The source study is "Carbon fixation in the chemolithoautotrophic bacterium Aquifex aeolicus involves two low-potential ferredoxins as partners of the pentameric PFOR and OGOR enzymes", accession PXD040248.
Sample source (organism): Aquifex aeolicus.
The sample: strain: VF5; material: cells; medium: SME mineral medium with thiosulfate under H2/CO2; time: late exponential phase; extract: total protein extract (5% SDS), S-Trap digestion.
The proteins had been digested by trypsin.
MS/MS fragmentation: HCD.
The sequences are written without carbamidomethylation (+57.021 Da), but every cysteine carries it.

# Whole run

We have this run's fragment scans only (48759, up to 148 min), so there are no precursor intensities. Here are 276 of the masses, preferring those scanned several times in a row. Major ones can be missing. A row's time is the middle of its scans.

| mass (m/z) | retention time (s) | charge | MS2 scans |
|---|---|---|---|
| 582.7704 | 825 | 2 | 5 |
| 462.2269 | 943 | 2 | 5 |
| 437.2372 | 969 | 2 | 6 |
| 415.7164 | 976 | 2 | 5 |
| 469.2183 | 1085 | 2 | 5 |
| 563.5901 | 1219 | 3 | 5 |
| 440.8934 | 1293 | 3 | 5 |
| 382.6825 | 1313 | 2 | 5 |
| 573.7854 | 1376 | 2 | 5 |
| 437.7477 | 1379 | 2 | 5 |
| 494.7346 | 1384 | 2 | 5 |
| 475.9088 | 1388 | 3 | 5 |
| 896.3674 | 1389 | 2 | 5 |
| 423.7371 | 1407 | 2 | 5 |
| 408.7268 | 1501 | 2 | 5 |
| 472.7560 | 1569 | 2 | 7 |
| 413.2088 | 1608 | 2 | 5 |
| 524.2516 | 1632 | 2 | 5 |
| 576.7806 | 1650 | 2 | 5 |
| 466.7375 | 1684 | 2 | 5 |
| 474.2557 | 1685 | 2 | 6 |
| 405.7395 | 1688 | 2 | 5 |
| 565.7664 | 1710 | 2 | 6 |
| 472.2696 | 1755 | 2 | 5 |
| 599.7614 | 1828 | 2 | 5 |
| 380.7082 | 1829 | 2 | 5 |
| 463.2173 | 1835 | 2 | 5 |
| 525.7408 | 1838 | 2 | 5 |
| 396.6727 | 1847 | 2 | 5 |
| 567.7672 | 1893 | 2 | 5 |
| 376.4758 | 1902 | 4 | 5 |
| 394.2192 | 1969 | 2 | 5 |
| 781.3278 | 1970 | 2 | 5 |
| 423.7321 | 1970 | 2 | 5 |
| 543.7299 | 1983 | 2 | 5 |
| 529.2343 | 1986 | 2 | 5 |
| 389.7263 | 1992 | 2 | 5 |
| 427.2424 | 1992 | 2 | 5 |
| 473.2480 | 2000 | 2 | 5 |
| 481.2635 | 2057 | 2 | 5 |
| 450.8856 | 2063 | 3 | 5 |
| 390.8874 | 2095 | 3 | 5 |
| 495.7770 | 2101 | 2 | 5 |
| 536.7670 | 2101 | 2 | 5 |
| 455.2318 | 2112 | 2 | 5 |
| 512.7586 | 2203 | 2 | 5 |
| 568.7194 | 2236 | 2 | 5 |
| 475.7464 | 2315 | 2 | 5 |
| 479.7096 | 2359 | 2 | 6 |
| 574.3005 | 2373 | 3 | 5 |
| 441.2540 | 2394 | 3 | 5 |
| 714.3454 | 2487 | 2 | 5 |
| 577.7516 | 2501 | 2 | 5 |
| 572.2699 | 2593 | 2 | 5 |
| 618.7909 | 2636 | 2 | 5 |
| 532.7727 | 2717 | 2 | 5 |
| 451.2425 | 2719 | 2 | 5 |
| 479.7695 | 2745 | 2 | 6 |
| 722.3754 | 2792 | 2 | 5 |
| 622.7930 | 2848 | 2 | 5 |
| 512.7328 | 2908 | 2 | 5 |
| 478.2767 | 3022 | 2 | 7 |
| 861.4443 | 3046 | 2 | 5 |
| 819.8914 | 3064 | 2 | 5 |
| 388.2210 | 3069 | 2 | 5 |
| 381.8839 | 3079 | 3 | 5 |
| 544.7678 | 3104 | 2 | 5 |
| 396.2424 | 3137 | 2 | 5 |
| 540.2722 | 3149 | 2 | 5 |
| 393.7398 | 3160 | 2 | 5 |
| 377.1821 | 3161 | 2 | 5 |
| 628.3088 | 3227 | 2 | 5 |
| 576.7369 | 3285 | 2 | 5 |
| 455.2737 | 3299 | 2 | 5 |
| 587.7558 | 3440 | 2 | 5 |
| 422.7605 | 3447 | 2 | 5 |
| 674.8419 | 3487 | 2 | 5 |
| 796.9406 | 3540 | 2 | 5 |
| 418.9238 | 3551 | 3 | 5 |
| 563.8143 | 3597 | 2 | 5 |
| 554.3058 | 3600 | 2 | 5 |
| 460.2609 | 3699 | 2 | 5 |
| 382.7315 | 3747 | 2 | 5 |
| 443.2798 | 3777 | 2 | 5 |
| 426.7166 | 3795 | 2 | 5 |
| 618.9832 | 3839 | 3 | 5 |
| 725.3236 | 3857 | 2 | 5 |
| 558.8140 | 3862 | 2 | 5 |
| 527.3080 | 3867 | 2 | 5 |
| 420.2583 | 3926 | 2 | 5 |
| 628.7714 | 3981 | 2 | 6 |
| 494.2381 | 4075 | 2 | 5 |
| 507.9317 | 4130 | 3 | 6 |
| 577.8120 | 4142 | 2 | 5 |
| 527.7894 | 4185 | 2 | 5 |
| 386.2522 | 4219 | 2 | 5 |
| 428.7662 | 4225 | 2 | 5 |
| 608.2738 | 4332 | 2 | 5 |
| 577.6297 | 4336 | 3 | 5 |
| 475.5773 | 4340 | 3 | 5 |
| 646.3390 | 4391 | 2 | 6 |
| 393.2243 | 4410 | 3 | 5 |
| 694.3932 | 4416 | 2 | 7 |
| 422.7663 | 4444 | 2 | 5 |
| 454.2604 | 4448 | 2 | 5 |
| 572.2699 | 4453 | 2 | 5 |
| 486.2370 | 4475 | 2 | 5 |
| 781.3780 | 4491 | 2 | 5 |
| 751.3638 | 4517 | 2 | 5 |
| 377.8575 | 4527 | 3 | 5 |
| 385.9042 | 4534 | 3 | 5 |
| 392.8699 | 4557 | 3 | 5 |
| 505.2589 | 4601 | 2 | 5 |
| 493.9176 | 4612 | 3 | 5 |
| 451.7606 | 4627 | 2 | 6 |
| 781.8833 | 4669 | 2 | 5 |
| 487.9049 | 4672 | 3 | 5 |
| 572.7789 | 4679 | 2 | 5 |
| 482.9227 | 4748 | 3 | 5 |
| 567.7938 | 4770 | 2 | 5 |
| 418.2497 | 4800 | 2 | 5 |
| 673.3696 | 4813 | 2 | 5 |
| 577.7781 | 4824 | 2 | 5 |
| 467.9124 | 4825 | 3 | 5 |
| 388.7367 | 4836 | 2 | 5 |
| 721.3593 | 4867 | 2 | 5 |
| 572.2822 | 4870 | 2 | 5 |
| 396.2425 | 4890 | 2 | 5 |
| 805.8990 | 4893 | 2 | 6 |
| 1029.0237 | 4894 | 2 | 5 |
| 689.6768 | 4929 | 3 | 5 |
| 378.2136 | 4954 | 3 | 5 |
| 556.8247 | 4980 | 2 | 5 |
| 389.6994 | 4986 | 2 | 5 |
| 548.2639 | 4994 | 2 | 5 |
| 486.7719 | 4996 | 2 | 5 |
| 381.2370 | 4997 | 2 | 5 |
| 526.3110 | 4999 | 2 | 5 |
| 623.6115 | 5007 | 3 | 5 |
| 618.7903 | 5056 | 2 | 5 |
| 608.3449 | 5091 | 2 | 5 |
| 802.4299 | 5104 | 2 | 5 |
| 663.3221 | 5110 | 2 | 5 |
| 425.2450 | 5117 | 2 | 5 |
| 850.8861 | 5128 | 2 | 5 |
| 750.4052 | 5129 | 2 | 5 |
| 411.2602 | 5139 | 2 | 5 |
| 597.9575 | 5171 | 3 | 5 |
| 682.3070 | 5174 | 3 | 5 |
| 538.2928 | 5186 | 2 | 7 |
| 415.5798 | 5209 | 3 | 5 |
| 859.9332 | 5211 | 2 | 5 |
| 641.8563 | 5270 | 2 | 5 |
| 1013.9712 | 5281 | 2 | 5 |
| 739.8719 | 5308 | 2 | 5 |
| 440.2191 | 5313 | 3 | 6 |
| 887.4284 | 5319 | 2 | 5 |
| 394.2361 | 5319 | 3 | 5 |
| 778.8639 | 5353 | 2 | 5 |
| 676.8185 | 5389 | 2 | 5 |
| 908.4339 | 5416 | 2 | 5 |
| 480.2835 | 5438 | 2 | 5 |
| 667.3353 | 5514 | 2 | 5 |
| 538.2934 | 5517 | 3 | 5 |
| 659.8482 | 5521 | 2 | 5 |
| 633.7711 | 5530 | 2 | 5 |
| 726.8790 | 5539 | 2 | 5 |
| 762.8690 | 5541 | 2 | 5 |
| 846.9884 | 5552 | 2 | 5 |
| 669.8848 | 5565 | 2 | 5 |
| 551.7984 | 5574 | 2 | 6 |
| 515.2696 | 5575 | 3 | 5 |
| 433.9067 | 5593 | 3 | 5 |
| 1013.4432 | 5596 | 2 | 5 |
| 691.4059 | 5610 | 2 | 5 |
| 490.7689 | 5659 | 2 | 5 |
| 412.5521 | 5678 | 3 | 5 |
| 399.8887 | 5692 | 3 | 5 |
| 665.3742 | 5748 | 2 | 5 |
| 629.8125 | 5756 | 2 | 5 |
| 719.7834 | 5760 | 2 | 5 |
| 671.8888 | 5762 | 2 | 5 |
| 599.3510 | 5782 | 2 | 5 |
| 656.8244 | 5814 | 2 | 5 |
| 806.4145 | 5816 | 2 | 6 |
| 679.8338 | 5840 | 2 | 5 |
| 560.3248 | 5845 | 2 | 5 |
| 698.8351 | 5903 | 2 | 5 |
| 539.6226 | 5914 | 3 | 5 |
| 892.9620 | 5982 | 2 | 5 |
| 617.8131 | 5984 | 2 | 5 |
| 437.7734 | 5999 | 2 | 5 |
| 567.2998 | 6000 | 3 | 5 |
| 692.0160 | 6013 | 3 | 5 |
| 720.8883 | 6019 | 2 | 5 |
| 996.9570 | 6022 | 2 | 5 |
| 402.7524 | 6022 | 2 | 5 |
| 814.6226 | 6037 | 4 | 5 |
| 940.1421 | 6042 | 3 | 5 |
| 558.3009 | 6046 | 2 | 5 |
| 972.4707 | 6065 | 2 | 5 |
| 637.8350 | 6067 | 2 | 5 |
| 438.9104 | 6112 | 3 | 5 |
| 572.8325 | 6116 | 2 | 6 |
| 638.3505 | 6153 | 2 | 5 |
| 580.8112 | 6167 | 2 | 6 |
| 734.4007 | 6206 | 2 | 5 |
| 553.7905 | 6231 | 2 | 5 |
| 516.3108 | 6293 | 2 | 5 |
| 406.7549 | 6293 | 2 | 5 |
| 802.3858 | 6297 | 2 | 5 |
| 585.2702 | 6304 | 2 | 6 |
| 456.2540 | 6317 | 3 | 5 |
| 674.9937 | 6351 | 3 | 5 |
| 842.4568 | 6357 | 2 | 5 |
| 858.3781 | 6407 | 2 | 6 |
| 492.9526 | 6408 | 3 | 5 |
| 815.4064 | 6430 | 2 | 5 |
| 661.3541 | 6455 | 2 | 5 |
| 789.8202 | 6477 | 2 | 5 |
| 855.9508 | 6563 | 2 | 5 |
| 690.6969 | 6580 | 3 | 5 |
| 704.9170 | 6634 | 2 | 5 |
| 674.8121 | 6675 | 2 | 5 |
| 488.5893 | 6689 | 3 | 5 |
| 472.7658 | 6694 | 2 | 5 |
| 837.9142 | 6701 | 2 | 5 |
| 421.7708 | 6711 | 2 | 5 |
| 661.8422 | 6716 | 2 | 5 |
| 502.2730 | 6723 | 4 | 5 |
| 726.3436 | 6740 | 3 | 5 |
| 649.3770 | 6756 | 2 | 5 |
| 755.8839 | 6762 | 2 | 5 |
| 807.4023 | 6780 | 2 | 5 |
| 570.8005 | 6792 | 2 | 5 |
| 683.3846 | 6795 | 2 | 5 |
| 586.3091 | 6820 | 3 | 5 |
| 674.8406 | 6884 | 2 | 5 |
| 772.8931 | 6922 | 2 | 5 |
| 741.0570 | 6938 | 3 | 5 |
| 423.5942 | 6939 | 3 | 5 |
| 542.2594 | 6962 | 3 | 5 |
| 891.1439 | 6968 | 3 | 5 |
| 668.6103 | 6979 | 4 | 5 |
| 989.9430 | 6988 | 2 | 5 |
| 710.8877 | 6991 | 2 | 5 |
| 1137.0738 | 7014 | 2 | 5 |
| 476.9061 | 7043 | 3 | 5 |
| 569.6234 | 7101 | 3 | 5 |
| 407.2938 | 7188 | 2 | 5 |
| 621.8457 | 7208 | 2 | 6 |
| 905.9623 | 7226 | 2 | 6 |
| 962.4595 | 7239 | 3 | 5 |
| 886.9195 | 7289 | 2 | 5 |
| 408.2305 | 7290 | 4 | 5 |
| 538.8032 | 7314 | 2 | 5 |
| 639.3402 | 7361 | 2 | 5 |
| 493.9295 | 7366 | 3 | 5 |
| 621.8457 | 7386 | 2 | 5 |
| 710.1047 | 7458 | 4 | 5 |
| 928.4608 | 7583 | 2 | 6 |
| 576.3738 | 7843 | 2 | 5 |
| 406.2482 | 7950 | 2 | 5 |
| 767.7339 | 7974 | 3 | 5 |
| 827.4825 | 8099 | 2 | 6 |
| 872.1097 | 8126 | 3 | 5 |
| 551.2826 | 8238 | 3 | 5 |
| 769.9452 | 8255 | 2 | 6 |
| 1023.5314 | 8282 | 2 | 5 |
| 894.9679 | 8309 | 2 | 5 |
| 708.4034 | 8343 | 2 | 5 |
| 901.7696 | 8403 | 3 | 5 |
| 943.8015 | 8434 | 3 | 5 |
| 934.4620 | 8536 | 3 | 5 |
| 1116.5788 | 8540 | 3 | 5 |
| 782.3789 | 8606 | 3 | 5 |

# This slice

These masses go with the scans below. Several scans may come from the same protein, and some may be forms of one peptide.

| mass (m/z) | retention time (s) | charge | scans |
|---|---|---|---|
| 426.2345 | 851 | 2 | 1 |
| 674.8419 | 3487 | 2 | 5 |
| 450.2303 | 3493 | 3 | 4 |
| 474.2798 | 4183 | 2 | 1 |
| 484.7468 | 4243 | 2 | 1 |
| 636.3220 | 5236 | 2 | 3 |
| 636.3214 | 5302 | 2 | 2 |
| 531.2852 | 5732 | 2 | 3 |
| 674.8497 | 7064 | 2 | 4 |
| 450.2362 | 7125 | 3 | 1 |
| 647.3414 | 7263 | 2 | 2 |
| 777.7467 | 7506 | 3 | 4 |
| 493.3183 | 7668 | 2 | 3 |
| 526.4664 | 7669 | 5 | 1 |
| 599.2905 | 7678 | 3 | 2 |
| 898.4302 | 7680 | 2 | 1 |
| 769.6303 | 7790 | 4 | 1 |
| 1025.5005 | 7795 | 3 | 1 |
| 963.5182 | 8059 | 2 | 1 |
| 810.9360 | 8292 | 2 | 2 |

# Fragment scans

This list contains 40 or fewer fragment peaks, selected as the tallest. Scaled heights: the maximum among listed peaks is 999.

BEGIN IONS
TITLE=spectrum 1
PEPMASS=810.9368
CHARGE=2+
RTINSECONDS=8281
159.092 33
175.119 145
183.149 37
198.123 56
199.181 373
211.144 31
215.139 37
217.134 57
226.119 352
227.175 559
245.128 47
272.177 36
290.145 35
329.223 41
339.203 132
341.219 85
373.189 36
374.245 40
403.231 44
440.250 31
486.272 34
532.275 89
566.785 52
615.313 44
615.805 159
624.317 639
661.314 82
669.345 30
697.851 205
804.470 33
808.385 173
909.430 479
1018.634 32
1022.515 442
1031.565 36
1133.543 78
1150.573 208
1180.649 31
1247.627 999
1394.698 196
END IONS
What each peak is: y1 175.119, y2 290.145, y3 403.231, y4 532.275, y5 661.314, y6 808.385, y7 909.430, y8 1022.515, y9 1150.573, y10 1247.627, y10++ 624.317, y11 1394.698, y11++ 697.851, b2 227.175, b3 374.245, y9-NH3 1133.543, y9-H2O++ 566.785, y10-H2O++ 615.313, y10-NH3++ 615.805, a2 199.181, internal PQ-CO 198.123, internal LT 215.139, internal FP-CO 217.134, internal PQ 226.119, internal FP 245.128, internal PQL 339.203, internal FPQ 373.189, internal PQLT 440.250, internal LFPQ 486.272
ID: ILFPQLTFEEIDR
P(correct): 99%

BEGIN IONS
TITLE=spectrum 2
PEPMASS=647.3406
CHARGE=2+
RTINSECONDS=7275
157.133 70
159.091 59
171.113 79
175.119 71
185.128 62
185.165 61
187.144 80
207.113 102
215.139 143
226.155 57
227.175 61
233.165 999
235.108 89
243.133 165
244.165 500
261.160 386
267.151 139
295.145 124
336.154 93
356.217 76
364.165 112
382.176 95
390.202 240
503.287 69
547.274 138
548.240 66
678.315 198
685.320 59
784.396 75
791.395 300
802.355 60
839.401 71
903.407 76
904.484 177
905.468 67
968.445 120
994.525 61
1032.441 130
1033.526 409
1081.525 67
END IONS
What each peak is: y2 244.165, y5 547.274, y6 678.315, y7 791.395, y8 904.484, y9 1033.526, b2 261.160, b3 390.202, b4 503.287, y2-H2O 226.155, a2 233.165, internal IE-CO 215.139, internal IL 227.175, internal IE 243.133, internal IEI 356.217
ID: FIEILMSTDPK
P(correct): 99%

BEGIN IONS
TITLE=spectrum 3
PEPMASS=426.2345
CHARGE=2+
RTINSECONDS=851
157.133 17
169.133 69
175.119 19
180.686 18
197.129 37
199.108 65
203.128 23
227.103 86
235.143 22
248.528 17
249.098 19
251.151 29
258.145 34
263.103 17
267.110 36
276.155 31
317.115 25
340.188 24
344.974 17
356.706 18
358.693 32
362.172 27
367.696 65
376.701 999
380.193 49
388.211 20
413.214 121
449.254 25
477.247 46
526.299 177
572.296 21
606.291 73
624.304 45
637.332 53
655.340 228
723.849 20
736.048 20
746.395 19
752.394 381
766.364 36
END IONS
What each peak is: y2 276.155, y3 413.214, y4 526.299, y5 655.340, y6 752.394, y6++ 376.701, b2 197.129, y2-H2O 258.145, y5-H2O 637.332, y6-H2O++ 367.696, a2 169.133, internal PE-CO 199.108, internal PE 227.103, internal HE-H2O 249.098, internal IH 251.151, internal HE 267.110, internal PEI 340.188, internal EIH 380.193, internal PEIH 477.247, internal PEIHE 606.291
ID: VPEIHEK
P(correct): 99%

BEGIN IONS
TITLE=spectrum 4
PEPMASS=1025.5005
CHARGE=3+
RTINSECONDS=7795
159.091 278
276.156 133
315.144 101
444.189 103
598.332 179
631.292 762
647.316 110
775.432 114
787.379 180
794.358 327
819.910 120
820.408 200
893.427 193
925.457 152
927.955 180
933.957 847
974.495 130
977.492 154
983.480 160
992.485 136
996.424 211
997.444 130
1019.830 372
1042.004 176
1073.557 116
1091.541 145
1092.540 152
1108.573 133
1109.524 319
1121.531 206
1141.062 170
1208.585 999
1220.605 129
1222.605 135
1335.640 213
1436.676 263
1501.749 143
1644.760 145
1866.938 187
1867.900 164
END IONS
What each peak is: y2 276.156, y5 631.292, y6 794.358, y7 893.427, y8 992.485, y9 1121.531, y10 1220.605, y11 1335.640, y12 1436.676, y13++ 787.379, y16 1866.938, y16++ 933.957, y17++ 983.480, y19++ 1108.573, b3 315.144, b4 444.189, b9 996.424, b10 1109.524, b11 1208.585, b14 1501.749, b15++ 819.910, b17++ 927.955, b18++ 977.492, b19++ 1042.004, b20++ 1091.541, b21++ 1141.062, b22++ 1222.605, y8-H2O 974.495, y16-NH3++ 925.457, prec-NH3+++ 1019.830, internal PPVHTD 647.316, immonium W 159.091, b15++ isotope 820.408
ID: AGWEATGWHIVPPVHTDVEVVYPEEEK
P(correct): 99%

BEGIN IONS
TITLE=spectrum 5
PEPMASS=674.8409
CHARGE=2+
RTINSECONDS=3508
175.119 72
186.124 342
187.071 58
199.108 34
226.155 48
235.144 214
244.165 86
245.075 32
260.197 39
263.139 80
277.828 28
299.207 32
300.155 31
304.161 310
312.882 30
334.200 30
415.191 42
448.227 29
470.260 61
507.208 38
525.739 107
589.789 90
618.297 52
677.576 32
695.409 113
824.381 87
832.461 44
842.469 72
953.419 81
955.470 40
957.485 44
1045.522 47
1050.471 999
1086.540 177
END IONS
What each peak is: y1 175.119, y2 304.161, y6 824.381, y7 953.419, y8 1050.471, y8++ 525.739, y9++ 589.789, y10++ 618.297, b3 299.207, b9 1045.522, internal GK 186.124, internal KP 226.155, internal DE 245.075
ID: LGKPEEYIDER
P(correct): 99%
Looks chimeric with: YVEDFPKPEPK (2+), giving y2 244.165, b2 263.139, y4 470.260, b4 507.208, y6 695.409, y9 1086.540

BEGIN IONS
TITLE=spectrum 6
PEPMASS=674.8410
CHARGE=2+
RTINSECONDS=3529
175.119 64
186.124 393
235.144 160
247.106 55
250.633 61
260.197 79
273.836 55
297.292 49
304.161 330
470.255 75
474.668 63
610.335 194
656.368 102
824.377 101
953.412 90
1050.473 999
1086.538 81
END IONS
Same precursor as scan 5 and at about the same time. The peaks in common include scan 5's y1, y2, y6, y7 and y8.
What each peak is: y1 175.119, y2 304.161, y6 824.377, y7 953.412, y8 1050.473, internal GK 186.124
ID: LGKPEEYIDER
P(correct): 99%

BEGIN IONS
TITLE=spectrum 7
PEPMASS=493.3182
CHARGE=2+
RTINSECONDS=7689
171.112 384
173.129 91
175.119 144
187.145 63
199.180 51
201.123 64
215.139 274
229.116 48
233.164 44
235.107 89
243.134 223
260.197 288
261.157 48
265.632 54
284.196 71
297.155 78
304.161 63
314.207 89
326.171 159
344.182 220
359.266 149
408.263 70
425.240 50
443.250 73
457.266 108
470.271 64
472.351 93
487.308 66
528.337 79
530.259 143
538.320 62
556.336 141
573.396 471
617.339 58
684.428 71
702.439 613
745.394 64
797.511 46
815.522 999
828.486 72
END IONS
What each peak is: y2 260.197, y3 359.266, y4 472.351, y5 573.396, y6 702.439, y7 815.522, y7++ 408.263, b2 171.112, b3 284.196, y6-H2O 684.428, y7-H2O 797.511, internal TL-CO 187.145, internal TL 215.139, internal LE 243.134, internal TLV 314.207, internal LET-H2O 326.171, internal LET 344.182, internal ETLV 443.250, internal ILET 457.266
ID: GILETLVLK
P(correct): 99%

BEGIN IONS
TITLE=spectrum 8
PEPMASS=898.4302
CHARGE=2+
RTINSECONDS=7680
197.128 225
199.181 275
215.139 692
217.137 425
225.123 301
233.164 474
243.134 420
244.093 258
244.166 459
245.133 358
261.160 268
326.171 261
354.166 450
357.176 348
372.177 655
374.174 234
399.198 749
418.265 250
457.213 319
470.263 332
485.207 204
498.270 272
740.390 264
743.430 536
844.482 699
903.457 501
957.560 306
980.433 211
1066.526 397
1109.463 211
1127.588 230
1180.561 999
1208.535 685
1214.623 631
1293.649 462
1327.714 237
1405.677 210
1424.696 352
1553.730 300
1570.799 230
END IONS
What each peak is: y3 399.198, y4 498.270, y6 740.390, y7 903.457, y8 1066.526, y9 1180.561, y10 1293.649, y11 1424.696, y12 1553.730, b2 243.134, b3 372.177, b2-H2O 225.123, b3-H2O 354.166, b4-H2O 485.207, a2 215.139, internal ML-CO 217.137, internal ML 245.133, internal LEM 374.174
ID: ELEMLNYYELVHDK
P(correct): 99%
Looks chimeric with: LFEDGM[Oxidation]EITPEVLASK (2+), giving b2 261.160, y4 418.265, y7 743.430, y8 844.482, y9 957.560

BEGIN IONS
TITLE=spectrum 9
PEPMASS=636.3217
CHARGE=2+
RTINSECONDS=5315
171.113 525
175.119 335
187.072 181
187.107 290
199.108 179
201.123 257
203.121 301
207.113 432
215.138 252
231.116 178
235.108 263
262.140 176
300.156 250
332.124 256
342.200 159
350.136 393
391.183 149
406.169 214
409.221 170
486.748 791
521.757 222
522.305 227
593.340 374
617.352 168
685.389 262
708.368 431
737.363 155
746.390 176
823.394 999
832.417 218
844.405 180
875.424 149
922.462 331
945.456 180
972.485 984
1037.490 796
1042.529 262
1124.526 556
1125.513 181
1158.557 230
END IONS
What each peak is: y2 262.140, y3 391.183, y5 617.352, y6 746.390, y7 875.424, y8 972.485, y8++ 486.748, y10 1158.557, b2 171.113, b3 300.156, b10 1125.513
ID: LGEPEELIEDK
P(correct): 99%
Looks chimeric with: FSDVDDALYAR (2+), giving y1 175.119, b2 235.108, b3 350.136, y3 409.221, y4 522.305, y5 593.340, y6 708.368, y7 823.394, y8 922.462, y9 1037.490, y10 1124.526

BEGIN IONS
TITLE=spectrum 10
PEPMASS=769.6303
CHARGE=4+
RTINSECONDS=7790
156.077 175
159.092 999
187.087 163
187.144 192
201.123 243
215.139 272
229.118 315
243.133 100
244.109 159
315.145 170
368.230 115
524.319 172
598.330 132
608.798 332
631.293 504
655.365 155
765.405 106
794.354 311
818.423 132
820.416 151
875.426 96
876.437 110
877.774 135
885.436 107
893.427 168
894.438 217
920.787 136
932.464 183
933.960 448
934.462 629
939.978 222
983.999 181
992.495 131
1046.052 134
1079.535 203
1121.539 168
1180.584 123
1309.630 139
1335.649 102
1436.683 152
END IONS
What each peak is: y5 631.293, y6 794.354, y7 893.427, y8 992.495, y9 1121.539, y12 1436.683, y15++ 885.436, y16++ 933.960, y21+++ 820.416, y23+++ 877.774, y24+++ 920.787, b3 315.145, y7-H2O 875.426, y15-H2O++ 876.437, internal VE-CO 201.123, internal VE 229.118, internal GW 244.109, immonium W 159.092, y7 isotope 894.438, y16++ isotope 934.462
ID: AGWEATGWHIVPPVHTDVEVVYPEEEK selected as M+1
P(correct): 90%

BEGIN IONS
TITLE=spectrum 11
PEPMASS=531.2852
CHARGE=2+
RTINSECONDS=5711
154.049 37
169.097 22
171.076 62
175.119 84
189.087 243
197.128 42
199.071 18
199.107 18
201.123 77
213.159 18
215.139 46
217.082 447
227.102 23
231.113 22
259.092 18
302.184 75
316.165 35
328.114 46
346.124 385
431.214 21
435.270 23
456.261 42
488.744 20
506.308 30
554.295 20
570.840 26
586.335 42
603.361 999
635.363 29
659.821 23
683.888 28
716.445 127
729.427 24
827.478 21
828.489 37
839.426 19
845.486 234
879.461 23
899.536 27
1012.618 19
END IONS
What each peak is: y1 175.119, y3 435.270, y4 506.308, y5 603.361, y5++ 302.184, y6 716.445, y7 845.486, b2 217.082, b3 346.124, y5-NH3 586.335, y7-H2O 827.478, b2-H2O 199.071, b3-H2O 328.114, a2 189.087, internal PA 169.097, internal EE 259.092, internal PAF 316.165
ID: SEEIPAFIR
P(correct): 99%

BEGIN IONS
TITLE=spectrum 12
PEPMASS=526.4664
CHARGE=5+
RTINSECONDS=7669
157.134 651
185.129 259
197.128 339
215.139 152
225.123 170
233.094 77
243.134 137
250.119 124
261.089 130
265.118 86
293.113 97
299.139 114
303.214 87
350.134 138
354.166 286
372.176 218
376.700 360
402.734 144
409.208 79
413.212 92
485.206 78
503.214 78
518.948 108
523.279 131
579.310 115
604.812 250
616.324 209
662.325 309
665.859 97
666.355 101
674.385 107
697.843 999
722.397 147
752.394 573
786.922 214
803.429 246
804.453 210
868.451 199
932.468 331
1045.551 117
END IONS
Compared with scan 3, the neutral mass is about 1776.84 Da heavier. Shared peaks include scan 3's y3, y6 and y6++.
What each peak is: y3 413.212, y6 752.394, y6++ 376.700, y10++ 616.324, y11++ 665.859, y12++ 722.397, y13++ 786.922, y14++ 868.451, y14+++ 579.310, b2 243.134, b3 372.176, b4 503.214, b2-H2O 225.123, b3-H2O 354.166, b4-H2O 485.206, a2 215.139, y11++ isotope 666.355
ID: ELEMLNYYELVHDKVPEIHEK
P(correct): 99%
Looks chimeric with: ALADYLEEELEKR (3+), giving b2 185.129, y2 303.214, y5 674.385, y6 803.429, y7 932.468, y8 1045.551

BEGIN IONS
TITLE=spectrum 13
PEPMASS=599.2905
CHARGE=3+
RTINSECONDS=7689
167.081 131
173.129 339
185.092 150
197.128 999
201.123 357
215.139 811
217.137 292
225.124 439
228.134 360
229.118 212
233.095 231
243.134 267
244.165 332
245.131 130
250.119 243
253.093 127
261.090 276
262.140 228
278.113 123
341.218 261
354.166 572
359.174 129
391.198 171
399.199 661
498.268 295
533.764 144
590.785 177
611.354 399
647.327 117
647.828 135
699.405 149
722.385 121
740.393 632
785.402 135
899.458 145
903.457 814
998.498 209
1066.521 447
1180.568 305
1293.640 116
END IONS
Same neutral mass as scan 8, in a different charge state and at about the same time. Recurring here: scan 8's b2, y3, y4, y6, y7, y8, y9 and y10.
What each peak is: y2 262.140, y3 399.199, y4 498.268, y5 611.354, y6 740.393, y7 903.457, y8 1066.521, y8++ 533.764, y9 1180.568, y9++ 590.785, y10 1293.640, y10++ 647.327, b2 243.134, y6-H2O 722.385, b2-H2O 225.124, b3-H2O 354.166, a2 215.139, internal ML-CO 217.137, internal LN 228.134, internal EM-CO 233.095, internal ML 245.131, internal NY-CO 250.119, internal HD 253.093, internal EM 261.090, internal NY 278.113, internal MLN 359.174, internal LNY 391.198, y10++ isotope 647.828
ID: ELEMLNYYELVHDK
P(correct): 99%

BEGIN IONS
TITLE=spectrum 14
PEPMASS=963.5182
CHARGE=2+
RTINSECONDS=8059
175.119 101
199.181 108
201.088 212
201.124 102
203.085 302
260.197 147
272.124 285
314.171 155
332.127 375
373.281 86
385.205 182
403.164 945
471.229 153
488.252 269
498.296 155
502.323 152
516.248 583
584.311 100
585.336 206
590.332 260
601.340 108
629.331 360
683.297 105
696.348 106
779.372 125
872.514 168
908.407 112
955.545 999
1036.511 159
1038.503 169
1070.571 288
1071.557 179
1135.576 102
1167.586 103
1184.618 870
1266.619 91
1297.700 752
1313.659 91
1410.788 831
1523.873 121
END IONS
What each peak is: y2 260.197, y3 373.281, y4 502.323, y8 955.545, y9 1070.571, y10 1184.618, y11 1297.700, y12 1410.788, y13 1523.873, b2 203.085, b3 332.127, b4 403.164, b5 516.248, b6 629.331, y10-NH3 1167.586, a5 488.252, a6 601.340, internal AE 201.088, internal AEA 272.124, internal EAI 314.171
ID: MAEAILINDPENIELLK
P(correct): 99%

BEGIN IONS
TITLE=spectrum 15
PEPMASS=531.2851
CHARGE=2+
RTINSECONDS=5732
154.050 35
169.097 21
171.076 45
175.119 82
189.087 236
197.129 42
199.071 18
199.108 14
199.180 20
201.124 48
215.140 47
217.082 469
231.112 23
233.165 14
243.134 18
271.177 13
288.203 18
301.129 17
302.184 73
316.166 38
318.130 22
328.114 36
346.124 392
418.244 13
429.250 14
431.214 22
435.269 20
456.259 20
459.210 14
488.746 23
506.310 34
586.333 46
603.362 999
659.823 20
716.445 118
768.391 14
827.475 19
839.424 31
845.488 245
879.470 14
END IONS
Same precursor as scan 11 and at about the same time. Shared peaks include that scan's b3, y1, y3, y4, y5, y5++, y6 and y7.
What each peak is: y1 175.119, y2 288.203, y3 435.269, y4 506.310, y5 603.362, y5++ 302.184, y6 716.445, y7 845.488, b2 217.082, b3 346.124, b4 459.210, y2-NH3 271.177, y3-NH3 418.244, y5-NH3 586.333, y7-H2O 827.475, b2-H2O 199.071, b3-H2O 328.114, a2 189.087, a3 318.130, a4 431.214, internal PA 169.097, internal EI-CO 215.140, internal EI 243.134, internal PAF 316.166, internal IPAF 429.250
ID: SEEIPAFIR
P(correct): 99%

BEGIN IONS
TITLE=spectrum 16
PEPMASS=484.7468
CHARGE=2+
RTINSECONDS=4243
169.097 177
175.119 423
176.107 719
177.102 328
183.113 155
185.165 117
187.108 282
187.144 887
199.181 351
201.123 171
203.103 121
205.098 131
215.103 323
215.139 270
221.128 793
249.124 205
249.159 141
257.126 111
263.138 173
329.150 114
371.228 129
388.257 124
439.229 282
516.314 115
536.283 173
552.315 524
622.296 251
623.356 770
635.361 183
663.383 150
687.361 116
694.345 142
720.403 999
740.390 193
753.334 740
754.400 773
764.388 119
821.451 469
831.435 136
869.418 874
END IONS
What each peak is: y1 175.119, y3 439.229, y4 552.315, y5 623.356, y6 754.400, y7 869.418, b2 215.103, a2 187.108
ID: VDMALTYR
P(correct): 99%
Looks chimeric with: FTGFQQLK (2+), giving b2 249.124, y3 388.257, y4 516.314, y5 663.383, y6 720.403, y7 821.451

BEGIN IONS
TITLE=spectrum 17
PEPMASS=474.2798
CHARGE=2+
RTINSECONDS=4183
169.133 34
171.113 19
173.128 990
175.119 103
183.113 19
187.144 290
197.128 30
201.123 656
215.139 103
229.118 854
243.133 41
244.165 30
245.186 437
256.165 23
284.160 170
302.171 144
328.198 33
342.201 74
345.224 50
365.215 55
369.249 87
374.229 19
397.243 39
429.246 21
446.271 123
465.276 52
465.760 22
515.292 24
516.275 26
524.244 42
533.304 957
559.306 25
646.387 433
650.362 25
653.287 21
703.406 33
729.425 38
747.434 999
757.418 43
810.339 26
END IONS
What each peak is: y1 175.119, y3 345.224, y4 446.271, y5 533.304, y6 646.387, y7 747.434, b2 201.123, b3 302.171, y3-NH3 328.198, y4-NH3 429.246, y5-H2O 515.292, y5-NH3 516.275, y7-H2O 729.425, y7-H2O++ 365.215, b2-H2O 183.113, b3-H2O 284.160, b4-H2O 397.243, a2 173.128, prec-H2O++ 465.276, internal GL 171.113, internal LT-CO 187.144, internal LT-H2O 197.128, internal LT 215.139
ID: SLTISTGLR
P(correct): 99%

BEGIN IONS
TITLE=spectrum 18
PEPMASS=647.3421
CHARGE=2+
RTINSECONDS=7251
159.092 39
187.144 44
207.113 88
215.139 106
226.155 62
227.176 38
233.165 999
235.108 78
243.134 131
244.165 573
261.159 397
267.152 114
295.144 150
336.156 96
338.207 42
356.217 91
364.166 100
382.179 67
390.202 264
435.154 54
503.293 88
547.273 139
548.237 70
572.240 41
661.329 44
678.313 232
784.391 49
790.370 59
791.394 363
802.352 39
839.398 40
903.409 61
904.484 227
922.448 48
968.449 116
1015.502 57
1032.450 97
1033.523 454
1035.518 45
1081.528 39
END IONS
The same precursor as scan 2 and at about the same time. Shared peaks include that scan's b2, b3, y2, y5, y6, y7, y8 and y9.
What each peak is: y2 244.165, y5 547.273, y6 678.313, y7 791.394, y8 904.484, y9 1033.523, b2 261.159, b3 390.202, y2-H2O 226.155, a2 233.165, internal IE-CO 215.139, internal IL 227.176, internal IE 243.134, internal IEI-H2O 338.207, internal IEI 356.217, internal MSTD 435.154
ID: FIEILMSTDPK
P(correct): 99%

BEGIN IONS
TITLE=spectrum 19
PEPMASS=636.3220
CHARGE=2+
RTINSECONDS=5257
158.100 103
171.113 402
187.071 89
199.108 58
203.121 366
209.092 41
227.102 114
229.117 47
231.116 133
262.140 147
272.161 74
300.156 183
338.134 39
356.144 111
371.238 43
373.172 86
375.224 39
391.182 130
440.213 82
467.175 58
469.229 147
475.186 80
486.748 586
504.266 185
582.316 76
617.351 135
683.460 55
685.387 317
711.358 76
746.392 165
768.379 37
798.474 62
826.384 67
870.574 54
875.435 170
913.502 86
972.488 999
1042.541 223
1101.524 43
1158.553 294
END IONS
The same precursor as scan 9. Shared peaks include scan 9's y2, y3, y5, y6, y7, y8, y8++ and y10.
What each peak is: y2 262.140, y3 391.182, y4 504.266, y5 617.351, y6 746.392, y7 875.435, y8 972.488, y8++ 486.748, y9 1101.524, y10 1158.553, b2 171.113, b3 300.156, b7 768.379, y3-H2O 373.172, a3 272.161, internal GE 187.071, internal EP-CO 199.108, internal EP-H2O 209.092, internal EP 227.102, internal EPE-H2O 338.134, internal EPE 356.144, internal PEEL 469.229, internal PEELI 582.316, internal PEELIE 711.358
ID: LGEPEELIEDK
P(correct): 99%

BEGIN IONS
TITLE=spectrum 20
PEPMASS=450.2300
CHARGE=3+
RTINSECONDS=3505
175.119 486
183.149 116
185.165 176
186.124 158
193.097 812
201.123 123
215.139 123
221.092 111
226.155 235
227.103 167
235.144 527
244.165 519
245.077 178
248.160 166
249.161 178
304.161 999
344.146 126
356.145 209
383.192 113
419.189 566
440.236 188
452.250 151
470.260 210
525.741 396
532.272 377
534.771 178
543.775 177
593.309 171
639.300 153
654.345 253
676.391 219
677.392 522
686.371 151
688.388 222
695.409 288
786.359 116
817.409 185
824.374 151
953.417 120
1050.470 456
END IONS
Same neutral mass as scan 6, in a different charge state and at about the same time. Shared peaks include that scan's y1, y2, y6, y7 and y8.
What each peak is: y1 175.119, y2 304.161, y3 419.189, y4 532.272, y6 824.374, y7 953.417, y8 1050.470, y8++ 525.741, b6 654.345, b7 817.409, internal PEE 356.145
ID: LGKPEEYIDER
P(correct): 99%

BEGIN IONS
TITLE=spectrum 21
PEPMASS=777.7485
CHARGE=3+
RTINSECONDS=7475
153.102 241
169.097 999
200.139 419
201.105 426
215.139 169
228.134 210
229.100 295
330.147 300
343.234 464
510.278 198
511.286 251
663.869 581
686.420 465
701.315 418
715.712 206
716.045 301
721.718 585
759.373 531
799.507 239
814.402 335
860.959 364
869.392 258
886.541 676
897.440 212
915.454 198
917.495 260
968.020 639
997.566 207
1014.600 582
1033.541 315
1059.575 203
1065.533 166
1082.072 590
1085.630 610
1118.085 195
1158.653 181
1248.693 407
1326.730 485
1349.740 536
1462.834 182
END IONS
What each peak is: no ion series assigned
ID: no peptide assigned

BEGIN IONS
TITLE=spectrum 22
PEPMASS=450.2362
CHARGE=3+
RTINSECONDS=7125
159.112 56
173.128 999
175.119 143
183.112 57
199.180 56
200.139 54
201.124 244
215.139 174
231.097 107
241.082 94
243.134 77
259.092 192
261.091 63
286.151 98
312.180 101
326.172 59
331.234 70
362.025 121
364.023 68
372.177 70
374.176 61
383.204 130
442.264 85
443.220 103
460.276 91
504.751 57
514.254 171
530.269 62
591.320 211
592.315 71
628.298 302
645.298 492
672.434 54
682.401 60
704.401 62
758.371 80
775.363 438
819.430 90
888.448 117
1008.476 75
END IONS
What each peak is: y3 331.234, y4 460.276, y5 591.320, y6 704.401, y7 819.430, b2 286.151, b3 383.204, b4 530.269, b5 645.298, y2-H2O 200.139, y2-NH3 201.124, y4-H2O 442.264, internal IME 374.176
ID: REPFDIMELAK
P(correct): 99%

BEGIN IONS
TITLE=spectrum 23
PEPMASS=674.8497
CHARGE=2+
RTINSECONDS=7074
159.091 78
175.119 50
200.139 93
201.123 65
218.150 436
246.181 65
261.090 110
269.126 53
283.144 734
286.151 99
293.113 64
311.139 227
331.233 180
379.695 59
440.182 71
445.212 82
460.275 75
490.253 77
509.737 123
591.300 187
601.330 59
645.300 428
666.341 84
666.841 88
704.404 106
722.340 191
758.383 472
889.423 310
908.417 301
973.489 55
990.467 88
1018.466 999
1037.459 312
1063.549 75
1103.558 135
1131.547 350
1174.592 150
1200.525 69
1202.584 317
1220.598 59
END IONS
Same neutral mass as scan 22, at another charge. The peaks in common include scan 22's b2, b5, y3, y4 and y6.
What each peak is: y2 218.150, y3 331.233, y4 460.275, y6 704.404, y9 1063.549, b2 286.151, b5 645.300, b6 758.383, b6++ 379.695, b7 889.423, b7++ 445.212, b8 1018.466, b8++ 509.737, b9 1131.547, b10 1202.584, y2-H2O 200.139, y2-NH3 201.123, b2-NH3 269.126, a8 990.467, a9 1103.558, a10 1174.592, prec-NH3++ 666.341, internal ME 261.090, prec-NH3++ isotope 666.841
ID: REPFDIMELAK
P(correct): 99%

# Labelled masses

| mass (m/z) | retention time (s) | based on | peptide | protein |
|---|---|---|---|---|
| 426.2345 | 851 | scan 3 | VPEIHEK | aq_1545 |
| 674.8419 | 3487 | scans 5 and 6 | LGKPEEYIDER | aq_1545 |
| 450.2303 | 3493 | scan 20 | LGKPEEYIDER | aq_1545 |
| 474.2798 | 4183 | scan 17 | SLTISTGLR | aq_1545 |
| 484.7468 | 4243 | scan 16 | VDMALTYR | bioB |
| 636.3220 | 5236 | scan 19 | LGEPEELIEDK | aq_1545 |
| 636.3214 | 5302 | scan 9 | LGEPEELIEDK | aq_1545 |
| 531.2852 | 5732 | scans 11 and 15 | SEEIPAFIR | aq_1545 |
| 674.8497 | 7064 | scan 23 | REPFDIMELAK | aq_1545 |
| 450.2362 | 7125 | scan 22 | REPFDIMELAK | aq_1545 |
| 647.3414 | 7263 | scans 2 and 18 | FIEILMSTDPK | aq_1545 |
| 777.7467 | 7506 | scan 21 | unassigned | - |
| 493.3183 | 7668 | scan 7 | GILETLVLK | aq_1545 |
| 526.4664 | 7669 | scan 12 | ELEMLNYYELVHDKVPEIHEK | aq_1545 |
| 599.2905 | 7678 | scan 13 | ELEMLNYYELVHDK | aq_1545 |
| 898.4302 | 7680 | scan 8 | ELEMLNYYELVHDK | aq_1545 |
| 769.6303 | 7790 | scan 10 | AGWEATGWHIVPPVHTDVEVVYPEEEK selected as M+1 | aq_1545 |
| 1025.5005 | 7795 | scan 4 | AGWEATGWHIVPPVHTDVEVVYPEEEK | aq_1545 |
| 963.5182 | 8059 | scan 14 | MAEAILINDPENIELLK | aq_1545 |
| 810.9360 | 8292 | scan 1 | ILFPQLTFEEIDR | aq_1545 |

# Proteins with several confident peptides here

- Scans 1, 2, 3, 4, 5, 6, 7, 8, 9, 10, 11, 12, 13, 14, 15, 17, 18, 19, 20, 22 and 23: 13 peptides of Uncharacterized protein aq_1545 (aq_1545, O67499). These scans cover residues 5-13, 79-89, 129-141, 157-167, 270-296, 306-316, 325-345, 371-396, 446-456 and 465-473 of its 477 residues.